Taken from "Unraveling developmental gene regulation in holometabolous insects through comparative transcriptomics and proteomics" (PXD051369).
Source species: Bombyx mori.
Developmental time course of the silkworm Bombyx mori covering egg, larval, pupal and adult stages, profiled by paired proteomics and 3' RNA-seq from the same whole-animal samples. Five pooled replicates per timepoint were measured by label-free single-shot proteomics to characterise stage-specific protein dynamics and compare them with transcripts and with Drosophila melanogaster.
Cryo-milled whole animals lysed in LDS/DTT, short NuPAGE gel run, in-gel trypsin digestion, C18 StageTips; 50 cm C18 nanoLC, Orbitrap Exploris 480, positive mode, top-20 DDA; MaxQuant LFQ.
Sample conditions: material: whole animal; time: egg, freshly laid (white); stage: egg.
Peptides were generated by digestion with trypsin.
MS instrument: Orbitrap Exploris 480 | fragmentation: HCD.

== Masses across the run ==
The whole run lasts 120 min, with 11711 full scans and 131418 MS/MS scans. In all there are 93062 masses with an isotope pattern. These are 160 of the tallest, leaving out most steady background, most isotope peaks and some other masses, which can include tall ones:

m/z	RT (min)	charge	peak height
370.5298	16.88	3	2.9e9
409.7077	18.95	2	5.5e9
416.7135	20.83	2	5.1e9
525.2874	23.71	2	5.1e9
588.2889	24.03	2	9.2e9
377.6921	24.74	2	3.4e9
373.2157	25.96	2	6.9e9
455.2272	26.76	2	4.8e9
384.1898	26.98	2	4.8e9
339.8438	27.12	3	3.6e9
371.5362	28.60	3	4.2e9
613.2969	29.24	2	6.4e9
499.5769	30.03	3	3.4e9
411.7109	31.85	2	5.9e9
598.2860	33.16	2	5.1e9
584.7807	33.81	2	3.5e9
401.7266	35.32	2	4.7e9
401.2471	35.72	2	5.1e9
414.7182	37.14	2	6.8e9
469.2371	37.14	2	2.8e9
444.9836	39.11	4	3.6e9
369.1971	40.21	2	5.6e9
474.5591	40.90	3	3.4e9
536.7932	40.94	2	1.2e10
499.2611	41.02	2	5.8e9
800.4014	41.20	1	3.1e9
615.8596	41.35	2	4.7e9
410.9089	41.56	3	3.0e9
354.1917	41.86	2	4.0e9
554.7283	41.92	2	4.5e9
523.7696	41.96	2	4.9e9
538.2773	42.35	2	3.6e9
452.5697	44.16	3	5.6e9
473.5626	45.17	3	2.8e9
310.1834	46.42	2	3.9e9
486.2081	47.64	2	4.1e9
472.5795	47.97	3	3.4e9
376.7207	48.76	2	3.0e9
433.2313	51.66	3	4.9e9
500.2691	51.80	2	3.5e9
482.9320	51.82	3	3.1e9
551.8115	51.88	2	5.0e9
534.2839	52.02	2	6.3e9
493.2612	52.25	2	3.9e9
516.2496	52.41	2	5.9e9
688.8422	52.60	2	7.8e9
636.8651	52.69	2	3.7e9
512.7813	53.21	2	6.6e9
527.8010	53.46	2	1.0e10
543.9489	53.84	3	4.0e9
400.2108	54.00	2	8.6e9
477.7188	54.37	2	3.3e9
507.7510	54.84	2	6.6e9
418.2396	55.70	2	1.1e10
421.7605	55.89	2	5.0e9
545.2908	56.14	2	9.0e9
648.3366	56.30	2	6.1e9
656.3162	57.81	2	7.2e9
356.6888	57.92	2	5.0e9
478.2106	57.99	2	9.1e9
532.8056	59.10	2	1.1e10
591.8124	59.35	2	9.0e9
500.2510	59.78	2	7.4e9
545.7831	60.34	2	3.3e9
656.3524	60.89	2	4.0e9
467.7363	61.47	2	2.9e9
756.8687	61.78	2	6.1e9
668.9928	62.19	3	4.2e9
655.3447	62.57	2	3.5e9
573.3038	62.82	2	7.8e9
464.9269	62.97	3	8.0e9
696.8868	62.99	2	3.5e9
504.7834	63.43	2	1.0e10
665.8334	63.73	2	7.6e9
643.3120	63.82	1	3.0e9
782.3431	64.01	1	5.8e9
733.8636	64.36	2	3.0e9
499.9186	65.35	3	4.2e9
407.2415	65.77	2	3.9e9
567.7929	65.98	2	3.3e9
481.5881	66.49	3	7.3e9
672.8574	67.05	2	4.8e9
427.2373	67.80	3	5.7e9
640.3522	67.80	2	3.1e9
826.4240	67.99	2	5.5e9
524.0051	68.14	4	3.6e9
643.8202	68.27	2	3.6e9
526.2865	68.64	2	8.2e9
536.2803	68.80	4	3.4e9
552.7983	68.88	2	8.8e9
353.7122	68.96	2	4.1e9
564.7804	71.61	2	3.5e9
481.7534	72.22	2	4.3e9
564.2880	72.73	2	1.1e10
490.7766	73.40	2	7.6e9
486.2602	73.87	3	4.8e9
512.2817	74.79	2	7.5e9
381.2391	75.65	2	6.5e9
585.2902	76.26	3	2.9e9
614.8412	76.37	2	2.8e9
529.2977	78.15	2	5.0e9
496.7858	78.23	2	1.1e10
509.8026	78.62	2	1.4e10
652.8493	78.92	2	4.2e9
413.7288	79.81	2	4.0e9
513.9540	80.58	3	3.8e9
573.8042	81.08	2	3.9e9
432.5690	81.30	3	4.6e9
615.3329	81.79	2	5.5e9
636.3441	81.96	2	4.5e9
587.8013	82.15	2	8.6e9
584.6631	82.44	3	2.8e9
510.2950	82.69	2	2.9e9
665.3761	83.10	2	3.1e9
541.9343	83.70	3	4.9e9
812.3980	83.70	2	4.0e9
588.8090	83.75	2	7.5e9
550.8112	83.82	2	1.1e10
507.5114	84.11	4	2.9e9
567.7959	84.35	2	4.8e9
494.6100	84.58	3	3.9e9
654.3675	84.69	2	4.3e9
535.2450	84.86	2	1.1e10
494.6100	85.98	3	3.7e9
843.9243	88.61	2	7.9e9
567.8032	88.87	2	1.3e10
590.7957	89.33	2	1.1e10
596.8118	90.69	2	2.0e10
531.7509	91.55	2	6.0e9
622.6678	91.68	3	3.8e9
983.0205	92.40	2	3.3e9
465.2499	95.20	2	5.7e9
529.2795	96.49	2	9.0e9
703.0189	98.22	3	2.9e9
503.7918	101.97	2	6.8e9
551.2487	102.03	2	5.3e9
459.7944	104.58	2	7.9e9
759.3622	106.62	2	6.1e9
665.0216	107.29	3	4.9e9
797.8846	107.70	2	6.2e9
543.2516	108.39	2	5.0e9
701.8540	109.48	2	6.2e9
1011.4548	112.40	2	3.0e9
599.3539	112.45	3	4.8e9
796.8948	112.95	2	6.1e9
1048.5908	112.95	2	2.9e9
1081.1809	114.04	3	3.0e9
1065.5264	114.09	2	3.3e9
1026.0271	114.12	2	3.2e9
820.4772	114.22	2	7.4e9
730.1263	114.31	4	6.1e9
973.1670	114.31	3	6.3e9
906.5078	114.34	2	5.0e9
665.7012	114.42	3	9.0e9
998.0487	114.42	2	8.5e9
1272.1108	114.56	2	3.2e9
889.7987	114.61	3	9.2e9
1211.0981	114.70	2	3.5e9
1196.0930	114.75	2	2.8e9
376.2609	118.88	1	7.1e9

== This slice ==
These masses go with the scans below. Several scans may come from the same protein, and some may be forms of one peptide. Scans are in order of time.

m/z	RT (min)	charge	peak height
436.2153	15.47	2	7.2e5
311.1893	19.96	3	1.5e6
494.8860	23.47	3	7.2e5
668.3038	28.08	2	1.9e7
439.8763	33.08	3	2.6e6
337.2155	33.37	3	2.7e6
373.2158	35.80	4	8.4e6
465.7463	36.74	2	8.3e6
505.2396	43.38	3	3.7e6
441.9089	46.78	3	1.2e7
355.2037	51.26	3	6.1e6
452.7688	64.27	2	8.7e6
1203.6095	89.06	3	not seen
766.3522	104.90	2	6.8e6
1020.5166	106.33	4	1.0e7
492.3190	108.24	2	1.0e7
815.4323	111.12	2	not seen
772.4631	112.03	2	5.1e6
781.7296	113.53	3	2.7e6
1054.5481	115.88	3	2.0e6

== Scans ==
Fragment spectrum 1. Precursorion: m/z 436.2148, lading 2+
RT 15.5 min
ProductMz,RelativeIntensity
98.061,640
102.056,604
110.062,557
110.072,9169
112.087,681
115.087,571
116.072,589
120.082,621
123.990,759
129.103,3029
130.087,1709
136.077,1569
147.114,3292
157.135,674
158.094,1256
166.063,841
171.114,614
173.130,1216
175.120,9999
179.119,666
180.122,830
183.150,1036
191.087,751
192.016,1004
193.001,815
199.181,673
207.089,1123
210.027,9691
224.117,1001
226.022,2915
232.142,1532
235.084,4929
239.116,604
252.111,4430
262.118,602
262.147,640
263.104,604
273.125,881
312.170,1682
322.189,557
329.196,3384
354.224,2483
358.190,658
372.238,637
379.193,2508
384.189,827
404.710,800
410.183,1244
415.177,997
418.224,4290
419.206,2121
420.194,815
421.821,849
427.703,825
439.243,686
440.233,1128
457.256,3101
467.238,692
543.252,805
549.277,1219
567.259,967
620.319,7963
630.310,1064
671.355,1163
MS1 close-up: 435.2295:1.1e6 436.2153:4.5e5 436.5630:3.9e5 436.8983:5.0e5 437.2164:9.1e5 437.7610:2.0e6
Possible sequences:
1. NHYQPGR (almost certain, 99%)
Labelled peaks:
175.12 → y1
232.14 → y2
329.20 → y3
457.26 → y4
620.32 → y5
379.19 → y6^2
252.11 → b2
415.18 → b3
158.09 → y1-NH3
312.17 → y3-NH3
439.24 → y4-H2O
440.23 → y4-NH3
235.08 → b2-NH3
224.12 → a2
427.70 → parent-NH3^2
110.07 → H immonium
112.09 → R-NH3 immonium
136.08 → Y immonium

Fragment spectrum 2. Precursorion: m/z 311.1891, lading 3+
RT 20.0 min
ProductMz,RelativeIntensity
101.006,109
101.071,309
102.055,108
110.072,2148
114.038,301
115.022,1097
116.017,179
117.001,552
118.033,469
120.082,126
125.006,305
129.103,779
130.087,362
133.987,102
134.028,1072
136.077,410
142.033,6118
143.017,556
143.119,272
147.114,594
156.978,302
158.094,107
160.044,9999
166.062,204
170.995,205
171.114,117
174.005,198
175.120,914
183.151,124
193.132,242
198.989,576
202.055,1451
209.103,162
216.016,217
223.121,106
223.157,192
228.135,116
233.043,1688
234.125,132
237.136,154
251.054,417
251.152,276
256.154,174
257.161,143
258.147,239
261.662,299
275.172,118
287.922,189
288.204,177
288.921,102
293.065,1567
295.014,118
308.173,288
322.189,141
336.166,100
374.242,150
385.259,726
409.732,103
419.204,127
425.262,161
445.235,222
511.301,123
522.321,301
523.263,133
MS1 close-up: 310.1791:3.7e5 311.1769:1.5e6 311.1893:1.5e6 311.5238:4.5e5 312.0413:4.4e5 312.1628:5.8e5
Possible sequences:
1. LHAVHVQK (highly likely, 90%)
Labelled peaks:
147.11 → y1
275.17 → y2
374.24 → y3
511.30 → y4
256.15 → y4^2
251.15 → b2
322.19 → b3
129.10 → y1-H2O
130.09 → y1-NH3
257.16 → y2-H2O
258.15 → y2-NH3
223.16 → a2
101.07 → Q immonium
110.07 → H immonium

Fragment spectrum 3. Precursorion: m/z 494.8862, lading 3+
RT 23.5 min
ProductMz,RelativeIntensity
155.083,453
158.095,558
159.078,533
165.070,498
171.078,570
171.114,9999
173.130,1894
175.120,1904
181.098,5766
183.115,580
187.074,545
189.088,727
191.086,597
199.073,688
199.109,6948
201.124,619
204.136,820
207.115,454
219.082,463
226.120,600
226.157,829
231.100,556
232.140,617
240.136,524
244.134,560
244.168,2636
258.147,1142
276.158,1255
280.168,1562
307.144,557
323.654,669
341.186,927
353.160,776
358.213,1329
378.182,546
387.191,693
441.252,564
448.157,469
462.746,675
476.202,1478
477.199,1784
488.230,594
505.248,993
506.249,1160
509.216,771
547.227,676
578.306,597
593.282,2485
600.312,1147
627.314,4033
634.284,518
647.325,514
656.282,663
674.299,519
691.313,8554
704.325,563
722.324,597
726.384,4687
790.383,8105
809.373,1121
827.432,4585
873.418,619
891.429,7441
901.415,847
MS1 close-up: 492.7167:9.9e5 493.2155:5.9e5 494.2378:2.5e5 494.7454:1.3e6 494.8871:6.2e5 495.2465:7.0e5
Possible sequences:
1. TNHSSFSESTEEK (highly likely, 90%)
Labelled peaks:
276.16 → y2
506.25 → y4
593.28 → y5
722.32 → y6
634.28 → y11^2
353.16 → b3
674.30 → b6
258.15 → y2-H2O
387.19 → y3-H2O
199.07 → b2-NH3
509.22 → b5-H2O
656.28 → b6-H2O

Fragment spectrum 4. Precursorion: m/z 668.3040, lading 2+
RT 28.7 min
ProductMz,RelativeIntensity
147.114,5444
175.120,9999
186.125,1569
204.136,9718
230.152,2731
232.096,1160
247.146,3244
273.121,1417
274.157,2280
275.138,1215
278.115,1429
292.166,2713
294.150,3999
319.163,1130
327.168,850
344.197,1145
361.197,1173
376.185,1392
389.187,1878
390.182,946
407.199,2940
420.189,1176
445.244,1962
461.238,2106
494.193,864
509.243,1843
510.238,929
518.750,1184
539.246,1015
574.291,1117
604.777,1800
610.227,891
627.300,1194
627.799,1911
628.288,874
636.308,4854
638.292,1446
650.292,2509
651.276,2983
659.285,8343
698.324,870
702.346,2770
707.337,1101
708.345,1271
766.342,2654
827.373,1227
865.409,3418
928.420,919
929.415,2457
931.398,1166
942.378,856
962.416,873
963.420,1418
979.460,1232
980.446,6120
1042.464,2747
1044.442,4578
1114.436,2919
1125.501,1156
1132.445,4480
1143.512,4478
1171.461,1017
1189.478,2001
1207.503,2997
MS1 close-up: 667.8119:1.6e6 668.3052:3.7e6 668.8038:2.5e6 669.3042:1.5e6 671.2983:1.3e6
Possible sequences: none found

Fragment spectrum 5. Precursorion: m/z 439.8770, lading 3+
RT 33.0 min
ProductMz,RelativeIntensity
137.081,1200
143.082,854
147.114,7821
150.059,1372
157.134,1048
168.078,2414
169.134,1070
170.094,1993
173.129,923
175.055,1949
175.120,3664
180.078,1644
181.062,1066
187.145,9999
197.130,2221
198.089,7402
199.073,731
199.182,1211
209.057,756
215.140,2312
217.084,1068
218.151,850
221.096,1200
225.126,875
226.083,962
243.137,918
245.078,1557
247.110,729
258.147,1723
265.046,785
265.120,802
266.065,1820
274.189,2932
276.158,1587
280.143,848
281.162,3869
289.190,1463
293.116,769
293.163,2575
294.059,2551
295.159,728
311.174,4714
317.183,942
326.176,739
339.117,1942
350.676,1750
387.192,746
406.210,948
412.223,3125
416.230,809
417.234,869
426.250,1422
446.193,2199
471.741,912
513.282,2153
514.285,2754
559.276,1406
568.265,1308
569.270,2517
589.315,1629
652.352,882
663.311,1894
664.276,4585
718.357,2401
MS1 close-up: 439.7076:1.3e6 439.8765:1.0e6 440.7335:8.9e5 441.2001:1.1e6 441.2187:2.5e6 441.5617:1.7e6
Possible sequences:
1. NQDEIEYHAAK (almost certain, 99%)
Labelled peaks:
147.11 → y1
218.15 → y2
289.19 → y3
426.25 → y4
589.32 → y5
295.16 → y5^2
718.36 → y6
416.23 → y7^2
350.68 → y6-H2O^2
471.74 → y8-H2O^2
226.08 → b2-NH3

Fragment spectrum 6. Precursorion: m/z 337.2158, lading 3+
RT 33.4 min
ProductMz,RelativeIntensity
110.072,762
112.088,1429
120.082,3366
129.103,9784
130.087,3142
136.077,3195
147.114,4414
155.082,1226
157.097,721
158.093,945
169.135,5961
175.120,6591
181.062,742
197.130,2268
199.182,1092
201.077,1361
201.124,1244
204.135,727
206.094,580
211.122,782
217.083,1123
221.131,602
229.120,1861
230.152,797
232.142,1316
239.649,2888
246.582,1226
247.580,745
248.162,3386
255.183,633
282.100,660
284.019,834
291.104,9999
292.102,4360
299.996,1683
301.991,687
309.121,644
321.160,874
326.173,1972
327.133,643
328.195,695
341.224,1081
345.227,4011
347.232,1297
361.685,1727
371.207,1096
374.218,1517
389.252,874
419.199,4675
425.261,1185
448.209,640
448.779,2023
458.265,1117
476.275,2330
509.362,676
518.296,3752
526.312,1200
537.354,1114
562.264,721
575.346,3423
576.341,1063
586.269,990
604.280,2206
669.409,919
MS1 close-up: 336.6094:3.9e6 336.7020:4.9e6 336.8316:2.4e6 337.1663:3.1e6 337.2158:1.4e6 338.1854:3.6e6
Possible sequences:
1. LARPVVAQR (highly likely, 90%)
Labelled peaks:
175.12 → y1
374.22 → y3
669.41 → y6
448.78 → y8^2
537.35 → b5
158.09 → y1-NH3
345.23 → b7-H2O^2
509.36 → a5
112.09 → R-NH3 immonium

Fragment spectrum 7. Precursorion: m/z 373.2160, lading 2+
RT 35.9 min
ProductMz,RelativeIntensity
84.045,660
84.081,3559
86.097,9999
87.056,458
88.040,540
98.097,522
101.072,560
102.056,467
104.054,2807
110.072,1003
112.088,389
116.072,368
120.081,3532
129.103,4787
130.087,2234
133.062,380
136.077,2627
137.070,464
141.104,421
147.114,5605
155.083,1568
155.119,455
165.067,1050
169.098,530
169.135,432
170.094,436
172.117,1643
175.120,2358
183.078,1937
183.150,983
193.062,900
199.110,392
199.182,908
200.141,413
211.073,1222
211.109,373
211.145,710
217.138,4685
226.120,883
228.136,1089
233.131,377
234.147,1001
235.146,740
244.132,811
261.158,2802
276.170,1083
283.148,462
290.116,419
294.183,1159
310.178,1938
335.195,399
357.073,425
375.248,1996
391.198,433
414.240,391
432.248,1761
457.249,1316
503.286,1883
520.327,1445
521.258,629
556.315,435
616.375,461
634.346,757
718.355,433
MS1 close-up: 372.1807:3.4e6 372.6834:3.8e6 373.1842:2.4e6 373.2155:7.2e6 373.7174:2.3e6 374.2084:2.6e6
Possible sequences: unassigned

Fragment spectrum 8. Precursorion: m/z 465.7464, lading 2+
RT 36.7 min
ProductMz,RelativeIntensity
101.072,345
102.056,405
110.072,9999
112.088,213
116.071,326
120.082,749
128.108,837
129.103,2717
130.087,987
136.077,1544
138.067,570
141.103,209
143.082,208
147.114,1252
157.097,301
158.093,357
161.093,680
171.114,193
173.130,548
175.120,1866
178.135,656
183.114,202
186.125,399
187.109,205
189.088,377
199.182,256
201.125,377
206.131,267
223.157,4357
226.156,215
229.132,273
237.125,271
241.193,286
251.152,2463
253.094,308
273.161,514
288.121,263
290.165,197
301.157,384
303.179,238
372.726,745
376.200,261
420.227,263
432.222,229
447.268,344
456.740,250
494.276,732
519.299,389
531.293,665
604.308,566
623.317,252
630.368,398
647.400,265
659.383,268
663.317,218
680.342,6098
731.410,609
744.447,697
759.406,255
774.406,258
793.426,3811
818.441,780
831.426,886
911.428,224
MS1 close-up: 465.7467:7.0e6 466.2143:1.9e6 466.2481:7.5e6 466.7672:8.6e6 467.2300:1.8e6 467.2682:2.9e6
Possible sequences:
1. HLGETFAR (almost certain, 99%)
Labelled peaks:
175.12 → y1
494.28 → y4
623.32 → y5
680.34 → y6
793.43 → y7
251.15 → b2
158.09 → y1-NH3
229.13 → y2-NH3
376.20 → y3-NH3
663.32 → y6-NH3
290.17 → b3-H2O
223.16 → a2
456.74 → parent-H2O^2
171.11 → LG internal
288.12 → GET internal
102.06 → E immonium
110.07 → H immonium
112.09 → R-NH3 immonium
120.08 → F immonium

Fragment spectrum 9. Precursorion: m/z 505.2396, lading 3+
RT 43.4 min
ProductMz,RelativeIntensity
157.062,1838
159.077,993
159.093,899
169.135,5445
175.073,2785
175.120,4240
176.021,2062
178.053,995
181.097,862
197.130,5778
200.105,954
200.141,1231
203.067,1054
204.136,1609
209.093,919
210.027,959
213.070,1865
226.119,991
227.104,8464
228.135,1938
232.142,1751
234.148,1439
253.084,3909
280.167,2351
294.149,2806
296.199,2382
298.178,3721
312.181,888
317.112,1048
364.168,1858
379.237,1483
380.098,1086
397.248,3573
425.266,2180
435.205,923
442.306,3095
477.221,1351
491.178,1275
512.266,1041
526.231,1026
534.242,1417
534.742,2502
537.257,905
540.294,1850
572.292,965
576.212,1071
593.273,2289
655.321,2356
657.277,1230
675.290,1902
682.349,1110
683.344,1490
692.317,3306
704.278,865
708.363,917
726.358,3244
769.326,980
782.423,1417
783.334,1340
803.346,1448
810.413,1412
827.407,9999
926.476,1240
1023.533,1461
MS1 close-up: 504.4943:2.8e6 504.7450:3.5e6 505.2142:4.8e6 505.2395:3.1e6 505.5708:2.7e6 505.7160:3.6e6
Possible sequences:
1. SSSDNPVTADDLHR (almost certain, 99%)
Labelled peaks:
175.12 → y1
312.18 → y2
425.27 → y3
540.29 → y4
655.32 → y5
726.36 → y6
827.41 → y7
926.48 → y8
1023.53 → y9
512.27 → y9^2
175.07 → b2
491.18 → b5
157.06 → b2-H2O
280.17 → PVT-H2O internal
298.18 → PVT internal
317.11 → SDN internal

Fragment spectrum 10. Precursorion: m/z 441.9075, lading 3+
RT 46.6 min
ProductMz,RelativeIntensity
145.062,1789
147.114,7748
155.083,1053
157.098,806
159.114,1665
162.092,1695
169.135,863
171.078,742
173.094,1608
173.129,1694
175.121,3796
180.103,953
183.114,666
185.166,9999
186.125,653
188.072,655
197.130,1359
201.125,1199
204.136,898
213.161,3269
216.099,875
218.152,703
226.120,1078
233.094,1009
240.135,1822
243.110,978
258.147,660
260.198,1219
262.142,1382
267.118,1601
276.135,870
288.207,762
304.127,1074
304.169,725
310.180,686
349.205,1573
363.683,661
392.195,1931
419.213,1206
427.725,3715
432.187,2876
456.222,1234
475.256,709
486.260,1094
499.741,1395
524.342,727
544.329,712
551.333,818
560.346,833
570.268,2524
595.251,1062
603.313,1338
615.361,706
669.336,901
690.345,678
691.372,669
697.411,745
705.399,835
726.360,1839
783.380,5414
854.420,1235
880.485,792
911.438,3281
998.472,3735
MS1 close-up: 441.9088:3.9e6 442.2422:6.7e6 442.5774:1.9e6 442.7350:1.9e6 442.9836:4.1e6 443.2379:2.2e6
Possible sequences:
1. IVLSGAGGVEHER (almost certain, 99%)
Labelled peaks:
175.12 → y1
570.27 → y4
669.34 → y5
726.36 → y6
363.68 → y6^2
783.38 → y7
392.20 → y7^2
854.42 → y8
911.44 → y9
456.22 → y9^2
998.47 → y10
499.74 → y10^2
213.16 → b2
185.17 → a2
216.10 → SGA internal
240.14 → LSG-H2O internal
243.11 → GAGG internal
258.15 → LSG internal
Further peaks fit a co-eluting peptide: KLDEFSGANVDK/3 at m/z 441.56, with y1 147.11, y2 262.14, y4 475.26, b4 486.26, y6 603.31, y7 690.35

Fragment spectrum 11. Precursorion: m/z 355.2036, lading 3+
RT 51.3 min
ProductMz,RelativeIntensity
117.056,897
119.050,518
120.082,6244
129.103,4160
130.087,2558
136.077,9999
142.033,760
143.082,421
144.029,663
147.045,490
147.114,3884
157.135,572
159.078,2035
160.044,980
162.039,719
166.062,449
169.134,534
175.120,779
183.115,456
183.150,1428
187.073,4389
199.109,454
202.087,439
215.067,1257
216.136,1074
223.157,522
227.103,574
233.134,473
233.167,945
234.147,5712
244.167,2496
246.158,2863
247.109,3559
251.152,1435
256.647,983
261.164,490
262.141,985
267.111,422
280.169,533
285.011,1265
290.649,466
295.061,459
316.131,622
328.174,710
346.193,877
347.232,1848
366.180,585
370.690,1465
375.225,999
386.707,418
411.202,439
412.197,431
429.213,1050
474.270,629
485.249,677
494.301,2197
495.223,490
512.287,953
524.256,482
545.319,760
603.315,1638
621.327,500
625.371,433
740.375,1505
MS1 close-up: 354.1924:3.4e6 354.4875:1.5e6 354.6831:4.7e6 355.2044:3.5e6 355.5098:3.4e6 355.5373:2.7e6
Possible sequences:
1. IPIHELDAR (highly likely, 90%)
Labelled peaks:
175.12 → y1
246.16 → y2
474.27 → y4
603.32 → y5
740.38 → y6
370.69 → y6^2
183.15 → a2

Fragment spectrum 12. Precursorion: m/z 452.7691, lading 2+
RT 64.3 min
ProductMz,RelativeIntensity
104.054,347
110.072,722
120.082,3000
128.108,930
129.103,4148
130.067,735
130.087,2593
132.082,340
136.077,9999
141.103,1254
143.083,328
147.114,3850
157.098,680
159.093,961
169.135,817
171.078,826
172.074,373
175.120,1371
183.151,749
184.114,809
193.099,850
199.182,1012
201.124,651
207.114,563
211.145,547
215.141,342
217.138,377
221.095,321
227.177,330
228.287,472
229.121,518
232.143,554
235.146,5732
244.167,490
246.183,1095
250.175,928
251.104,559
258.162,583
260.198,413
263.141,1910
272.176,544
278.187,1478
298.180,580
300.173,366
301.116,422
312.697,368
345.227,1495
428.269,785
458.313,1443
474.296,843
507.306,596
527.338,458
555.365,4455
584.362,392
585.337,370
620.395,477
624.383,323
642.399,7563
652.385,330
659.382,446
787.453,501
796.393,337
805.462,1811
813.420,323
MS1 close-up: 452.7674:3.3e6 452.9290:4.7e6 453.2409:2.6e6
Possible sequences:
1. VYSPLIGR (almost certain, 99%)
Labelled peaks:
175.12 → y1
232.14 → y2
345.23 → y3
458.31 → y4
555.37 → y5
278.19 → y5^2
642.40 → y6
805.46 → y7
263.14 → b2
624.38 → y6-H2O
312.70 → y6-H2O^2
787.45 → y7-H2O
235.15 → a2
183.15 → PL-CO internal
199.18 → LI-CO internal
211.15 → PL internal
227.18 → LI internal
251.10 → YS internal
298.18 → SPL internal
136.08 → Y immonium

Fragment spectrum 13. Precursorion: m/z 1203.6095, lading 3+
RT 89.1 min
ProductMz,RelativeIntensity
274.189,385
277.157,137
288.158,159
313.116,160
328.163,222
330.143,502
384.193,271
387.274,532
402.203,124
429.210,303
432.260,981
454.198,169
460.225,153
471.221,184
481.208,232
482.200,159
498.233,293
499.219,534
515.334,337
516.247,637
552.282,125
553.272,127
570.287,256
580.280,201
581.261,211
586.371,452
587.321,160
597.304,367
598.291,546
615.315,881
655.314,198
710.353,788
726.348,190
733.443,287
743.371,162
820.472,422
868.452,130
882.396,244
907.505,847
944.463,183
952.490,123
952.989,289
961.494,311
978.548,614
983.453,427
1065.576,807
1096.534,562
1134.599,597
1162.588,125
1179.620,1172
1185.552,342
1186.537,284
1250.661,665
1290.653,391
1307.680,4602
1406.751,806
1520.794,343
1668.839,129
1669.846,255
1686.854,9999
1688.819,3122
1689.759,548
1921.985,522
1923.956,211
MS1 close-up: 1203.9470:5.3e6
Possible sequences: unidentified

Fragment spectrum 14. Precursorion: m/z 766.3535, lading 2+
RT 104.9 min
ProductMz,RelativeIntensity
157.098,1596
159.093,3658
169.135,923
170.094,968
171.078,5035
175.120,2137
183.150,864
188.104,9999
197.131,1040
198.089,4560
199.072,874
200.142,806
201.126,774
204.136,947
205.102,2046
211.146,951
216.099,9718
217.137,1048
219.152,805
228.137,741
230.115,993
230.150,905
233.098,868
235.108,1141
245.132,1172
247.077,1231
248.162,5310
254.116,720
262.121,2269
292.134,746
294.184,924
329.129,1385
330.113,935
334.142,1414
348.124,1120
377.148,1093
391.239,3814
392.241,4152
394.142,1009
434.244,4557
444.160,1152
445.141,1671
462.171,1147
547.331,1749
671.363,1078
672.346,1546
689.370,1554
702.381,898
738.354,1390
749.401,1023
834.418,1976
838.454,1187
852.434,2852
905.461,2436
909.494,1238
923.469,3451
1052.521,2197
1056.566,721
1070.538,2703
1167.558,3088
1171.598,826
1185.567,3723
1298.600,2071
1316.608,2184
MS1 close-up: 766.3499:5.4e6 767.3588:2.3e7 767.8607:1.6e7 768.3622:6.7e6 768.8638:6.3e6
Possible sequences: unidentified

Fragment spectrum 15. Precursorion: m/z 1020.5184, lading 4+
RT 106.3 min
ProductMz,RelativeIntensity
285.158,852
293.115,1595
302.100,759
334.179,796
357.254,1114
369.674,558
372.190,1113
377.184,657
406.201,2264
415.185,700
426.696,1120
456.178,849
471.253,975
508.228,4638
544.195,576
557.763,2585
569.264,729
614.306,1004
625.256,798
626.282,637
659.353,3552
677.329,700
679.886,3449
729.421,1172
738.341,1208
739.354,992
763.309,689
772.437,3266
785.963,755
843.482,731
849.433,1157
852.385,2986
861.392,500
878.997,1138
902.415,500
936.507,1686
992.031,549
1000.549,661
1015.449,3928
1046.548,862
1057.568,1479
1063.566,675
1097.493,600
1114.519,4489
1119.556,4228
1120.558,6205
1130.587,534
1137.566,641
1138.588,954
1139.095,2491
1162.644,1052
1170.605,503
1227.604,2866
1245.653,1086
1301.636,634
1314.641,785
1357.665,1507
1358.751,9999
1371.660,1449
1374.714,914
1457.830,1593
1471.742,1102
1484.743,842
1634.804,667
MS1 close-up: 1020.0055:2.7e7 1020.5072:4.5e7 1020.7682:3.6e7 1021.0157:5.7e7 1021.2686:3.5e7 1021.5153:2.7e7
Possible sequences: no peptide assigned

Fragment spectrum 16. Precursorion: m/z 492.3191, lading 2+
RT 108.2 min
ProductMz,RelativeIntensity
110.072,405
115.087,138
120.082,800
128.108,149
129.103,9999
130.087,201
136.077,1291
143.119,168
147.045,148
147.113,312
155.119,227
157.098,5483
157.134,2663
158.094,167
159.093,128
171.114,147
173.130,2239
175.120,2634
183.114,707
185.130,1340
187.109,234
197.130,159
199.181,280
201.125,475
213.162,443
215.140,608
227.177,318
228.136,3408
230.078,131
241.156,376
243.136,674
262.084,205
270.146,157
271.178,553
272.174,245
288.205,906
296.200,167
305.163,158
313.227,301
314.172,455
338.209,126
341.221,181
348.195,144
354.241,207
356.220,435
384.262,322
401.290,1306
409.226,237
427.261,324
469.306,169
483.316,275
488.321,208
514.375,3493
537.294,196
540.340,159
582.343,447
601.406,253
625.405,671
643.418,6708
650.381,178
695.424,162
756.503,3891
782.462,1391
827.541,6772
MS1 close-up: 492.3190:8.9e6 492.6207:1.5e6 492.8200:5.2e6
Possible sequences:
1. GVALELLLR (almost certain, 99%)
Labelled peaks:
175.12 → y1
288.21 → y2
401.29 → y3
514.38 → y4
643.42 → y5
756.50 → y6
827.54 → y7
157.10 → b2
228.14 → b3
341.22 → b4
158.09 → y1-NH3
271.18 → y2-NH3
384.26 → y3-NH3
625.41 → y5-H2O
129.10 → a2
313.23 → a4
483.32 → parent-H2O^2
143.12 → VA-CO internal
157.13 → AL-CO internal
171.11 → VA internal
185.13 → AL internal
199.18 → LL-CO internal
215.14 → LE-CO internal
227.18 → LL internal
243.14 → LE internal
314.17 → ALE internal
338.21 → LEL-H2O internal
356.22 → LEL internal
427.26 → ALEL internal
469.31 → LELL internal

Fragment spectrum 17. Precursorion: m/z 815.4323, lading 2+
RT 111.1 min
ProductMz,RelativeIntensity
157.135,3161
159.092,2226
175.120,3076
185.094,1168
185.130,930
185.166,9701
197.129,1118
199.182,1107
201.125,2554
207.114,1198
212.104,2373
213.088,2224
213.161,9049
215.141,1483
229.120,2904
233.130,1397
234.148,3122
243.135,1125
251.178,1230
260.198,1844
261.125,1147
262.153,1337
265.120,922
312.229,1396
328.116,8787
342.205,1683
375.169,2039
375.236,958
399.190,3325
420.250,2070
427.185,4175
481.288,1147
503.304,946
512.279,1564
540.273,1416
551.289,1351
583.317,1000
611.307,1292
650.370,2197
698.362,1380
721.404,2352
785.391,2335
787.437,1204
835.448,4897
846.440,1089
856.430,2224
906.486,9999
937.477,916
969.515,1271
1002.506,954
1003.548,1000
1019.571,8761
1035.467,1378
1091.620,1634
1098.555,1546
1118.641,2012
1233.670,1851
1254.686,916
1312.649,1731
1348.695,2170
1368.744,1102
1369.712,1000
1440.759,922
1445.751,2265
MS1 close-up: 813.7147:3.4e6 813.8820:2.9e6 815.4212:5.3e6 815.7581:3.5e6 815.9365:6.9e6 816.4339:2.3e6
Possible sequences:
1. YPNYAQQLYDIIK isolated at M+1 (about even, 40%)
Labelled peaks:
260.20 → y2
1091.62 → y9
1254.69 → y10
261.13 → b2
375.17 → b3
1003.55 → y8-NH3
233.13 → a2

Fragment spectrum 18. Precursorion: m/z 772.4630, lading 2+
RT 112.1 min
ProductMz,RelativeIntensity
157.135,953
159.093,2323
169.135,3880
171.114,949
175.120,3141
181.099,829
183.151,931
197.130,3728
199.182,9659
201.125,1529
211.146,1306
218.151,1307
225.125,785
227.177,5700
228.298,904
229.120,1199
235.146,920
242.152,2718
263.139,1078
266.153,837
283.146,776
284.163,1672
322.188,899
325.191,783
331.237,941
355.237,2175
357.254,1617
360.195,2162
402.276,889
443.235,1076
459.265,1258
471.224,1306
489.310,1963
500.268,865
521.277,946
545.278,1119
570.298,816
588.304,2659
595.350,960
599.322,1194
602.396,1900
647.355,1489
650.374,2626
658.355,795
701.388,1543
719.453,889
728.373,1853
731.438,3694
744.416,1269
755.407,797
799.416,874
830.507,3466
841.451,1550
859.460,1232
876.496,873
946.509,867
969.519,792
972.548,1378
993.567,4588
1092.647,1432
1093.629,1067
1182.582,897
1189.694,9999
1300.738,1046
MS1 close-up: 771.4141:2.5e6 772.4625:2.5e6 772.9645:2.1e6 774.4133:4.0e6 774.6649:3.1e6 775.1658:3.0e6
Possible sequences:
1. ILQPVYVEISALAK (almost certain, 99%)
Labelled peaks:
218.15 → y2
331.24 → y3
402.28 → y4
489.31 → y5
602.40 → y6
731.44 → y7
830.51 → y8
993.57 → y9
1092.65 → y10
1189.69 → y11
595.35 → y11^2
227.18 → b2
355.24 → b3
201.13 → y2-NH3
1300.74 → y12-NH3
650.37 → y12-H2O^2
199.18 → a2
169.14 → PV-CO internal
197.13 → PV internal
229.12 → VE internal
235.15 → VY-CO internal
242.15 → LQ internal
263.14 → VY internal
325.19 → QPV internal
360.20 → PVY internal
459.27 → PVYV internal

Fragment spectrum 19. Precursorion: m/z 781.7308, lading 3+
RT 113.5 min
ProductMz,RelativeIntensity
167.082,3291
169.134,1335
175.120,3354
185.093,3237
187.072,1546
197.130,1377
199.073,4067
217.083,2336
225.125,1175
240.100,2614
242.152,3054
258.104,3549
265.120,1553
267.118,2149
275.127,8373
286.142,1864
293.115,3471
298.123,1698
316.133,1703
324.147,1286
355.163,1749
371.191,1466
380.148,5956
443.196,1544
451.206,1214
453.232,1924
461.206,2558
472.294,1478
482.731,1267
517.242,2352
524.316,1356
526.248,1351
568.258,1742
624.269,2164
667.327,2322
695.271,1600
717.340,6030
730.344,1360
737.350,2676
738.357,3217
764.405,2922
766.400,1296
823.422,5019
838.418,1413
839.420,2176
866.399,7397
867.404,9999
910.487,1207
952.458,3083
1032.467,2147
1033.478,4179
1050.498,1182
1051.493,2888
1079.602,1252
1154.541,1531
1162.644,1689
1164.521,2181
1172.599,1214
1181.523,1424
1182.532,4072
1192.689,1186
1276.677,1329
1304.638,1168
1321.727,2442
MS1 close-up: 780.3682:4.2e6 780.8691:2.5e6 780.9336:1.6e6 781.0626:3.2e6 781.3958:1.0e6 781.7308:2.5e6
Possible sequences:
1. KYEPVFPAADTGLEGVVDFMR isolated at M+2 (highly likely, 90%)
Labelled peaks:
175.12 → y1
453.23 → y3
568.26 → y4
667.33 → y5
766.40 → y6
823.42 → y7
952.46 → y8
764.41 → b6

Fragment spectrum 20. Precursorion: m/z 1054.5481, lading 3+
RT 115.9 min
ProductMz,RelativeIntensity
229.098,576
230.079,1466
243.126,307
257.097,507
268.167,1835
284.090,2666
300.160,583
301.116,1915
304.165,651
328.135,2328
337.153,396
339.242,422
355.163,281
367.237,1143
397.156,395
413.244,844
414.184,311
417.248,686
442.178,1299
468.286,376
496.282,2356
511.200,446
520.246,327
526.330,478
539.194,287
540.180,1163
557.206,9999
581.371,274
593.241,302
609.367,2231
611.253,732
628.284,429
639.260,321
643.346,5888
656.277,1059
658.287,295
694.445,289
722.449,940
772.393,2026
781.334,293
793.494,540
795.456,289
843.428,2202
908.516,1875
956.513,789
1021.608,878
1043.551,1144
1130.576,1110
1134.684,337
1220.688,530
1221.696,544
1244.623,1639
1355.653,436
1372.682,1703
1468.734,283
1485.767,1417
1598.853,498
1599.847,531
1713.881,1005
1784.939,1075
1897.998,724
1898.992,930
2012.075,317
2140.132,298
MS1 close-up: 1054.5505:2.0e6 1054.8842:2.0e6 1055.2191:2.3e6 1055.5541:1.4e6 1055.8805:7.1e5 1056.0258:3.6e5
Possible sequences:
1. C[+39.9949]LANDVPVAVEILADIIQNSSLAEPEIER (more likely than not, 75%)
Labelled peaks:
304.17 → y2
417.25 → y3
643.35 → y5
772.39 → y6
843.43 → y7
956.51 → y8
1043.55 → y9
1130.58 → y10
1244.62 → y11
1372.68 → y12
1485.77 → y13
1598.85 → y14
1713.88 → y15
1898.00 → y17
2140.13 → y19
257.10 → b2
328.14 → b3
442.18 → b4
557.21 → b5
656.28 → b6
1355.65 → y12-NH3
1468.73 → y13-NH3
539.19 → b5-H2O
540.18 → b5-NH3
414.18 → a4
628.28 → a6
230.08 → ND internal
268.17 → PVA internal
300.16 → AVE internal
301.12 → AND internal
367.24 → VPVA internal
413.24 → AVEI internal
496.28 → PVAVE internal
609.37 → PVAVEI internal
1599.85 → y14 iso1
1898.99 → y17 iso1

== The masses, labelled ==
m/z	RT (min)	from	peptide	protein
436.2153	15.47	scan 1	NHYQPGR	Mitochondrial-processing peptidase subunit beta (A0A8R2GE06)
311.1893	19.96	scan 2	LHAVHVQK	Mini-chromosome maintenance complex-binding protein (A0A8R2GB24)
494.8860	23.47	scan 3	TNHSSFSESTEEK	UBX domain-containing protein 1 (A0A8R2AV76)
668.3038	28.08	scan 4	no label	-
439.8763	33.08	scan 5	NQDEIEYHAAK	UBX domain-containing protein 1 (A0A8R2AV76)
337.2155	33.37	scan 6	LARPVVAQR	Meiosis regulator and mRNA stability factor 1 (A0A8R2C5W3)
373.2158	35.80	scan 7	no label	-
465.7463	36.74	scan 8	HLGETFAR	Aminotransferase class I/classII large domain-containing protein (A0A8R2ANJ4)
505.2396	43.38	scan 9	SSSDNPVTADDLHR	Mini-chromosome maintenance complex-binding protein (A0A8R2GB24)
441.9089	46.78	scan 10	IVLSGAGGVEHER	Mitochondrial-processing peptidase subunit beta (A0A8R2GE06)
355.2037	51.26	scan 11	IPIHELDAR	Mitochondrial-processing peptidase subunit beta (A0A8R2GE06)
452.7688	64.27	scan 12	VYSPLIGR	Aminotransferase class I/classII large domain-containing protein (A0A8R2ANJ4)
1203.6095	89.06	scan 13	no label	-
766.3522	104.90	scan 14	no label	-
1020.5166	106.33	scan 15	no label	-
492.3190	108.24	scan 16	GVALELLLR	Meiosis regulator and mRNA stability factor 1 (A0A8R2C5W3)
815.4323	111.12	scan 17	YPNYAQQLYDIIK isolated at M+1 (only a guess)	Mini-chromosome maintenance complex-binding protein (A0A8R2GB24), if the peptide is right
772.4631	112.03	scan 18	ILQPVYVEISALAK	Meiosis regulator and mRNA stability factor 1 (A0A8R2C5W3)
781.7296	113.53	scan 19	KYEPVFPAADTGLEGVVDFMR isolated at M+2	Meiosis regulator and mRNA stability factor 1 (A0A8R2C5W3)
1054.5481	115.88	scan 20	C[+39.9949]LANDVPVAVEILADIIQNSSLAEPEIER (uncertain)	Mitochondrial-processing peptidase subunit beta (A0A8R2GE06), if the peptide is right

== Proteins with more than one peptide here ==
- Scans 1, 10 and 11: 3 peptides of Mitochondrial-processing peptidase subunit beta (A0A8R2GE06). These scans cover residues 211-230 and 410-418 of its 466 residues. Scan 20 may belong here too.
- Scans 2 and 9: 2 peptides of Mini-chromosome maintenance complex-binding protein (100286771, A0A8R2GB24). These scans cover residues 277-284 and 547-560 of its 604 residues. Scan 17 may belong here too.
- Scans 3 and 5: 2 peptides of UBX domain-containing protein 1 (A0A8R2AV76). These scans cover residues 94-117 of its 325 residues.
- Scans 6, 16, 18 and 19: 4 peptides of Meiosis regulator and mRNA stability factor 1 (A0A8R2C5W3). These scans cover residues 642-655, 691-699, 985-993 and 1146-1166 of its 1255 residues.
- Scans 8 and 12: 2 peptides of Aminotransferase class I/classII large domain-containing protein (101742893, A0A8R2ANJ4). These scans cover residues 117-124 and 426-433 of its 458 residues.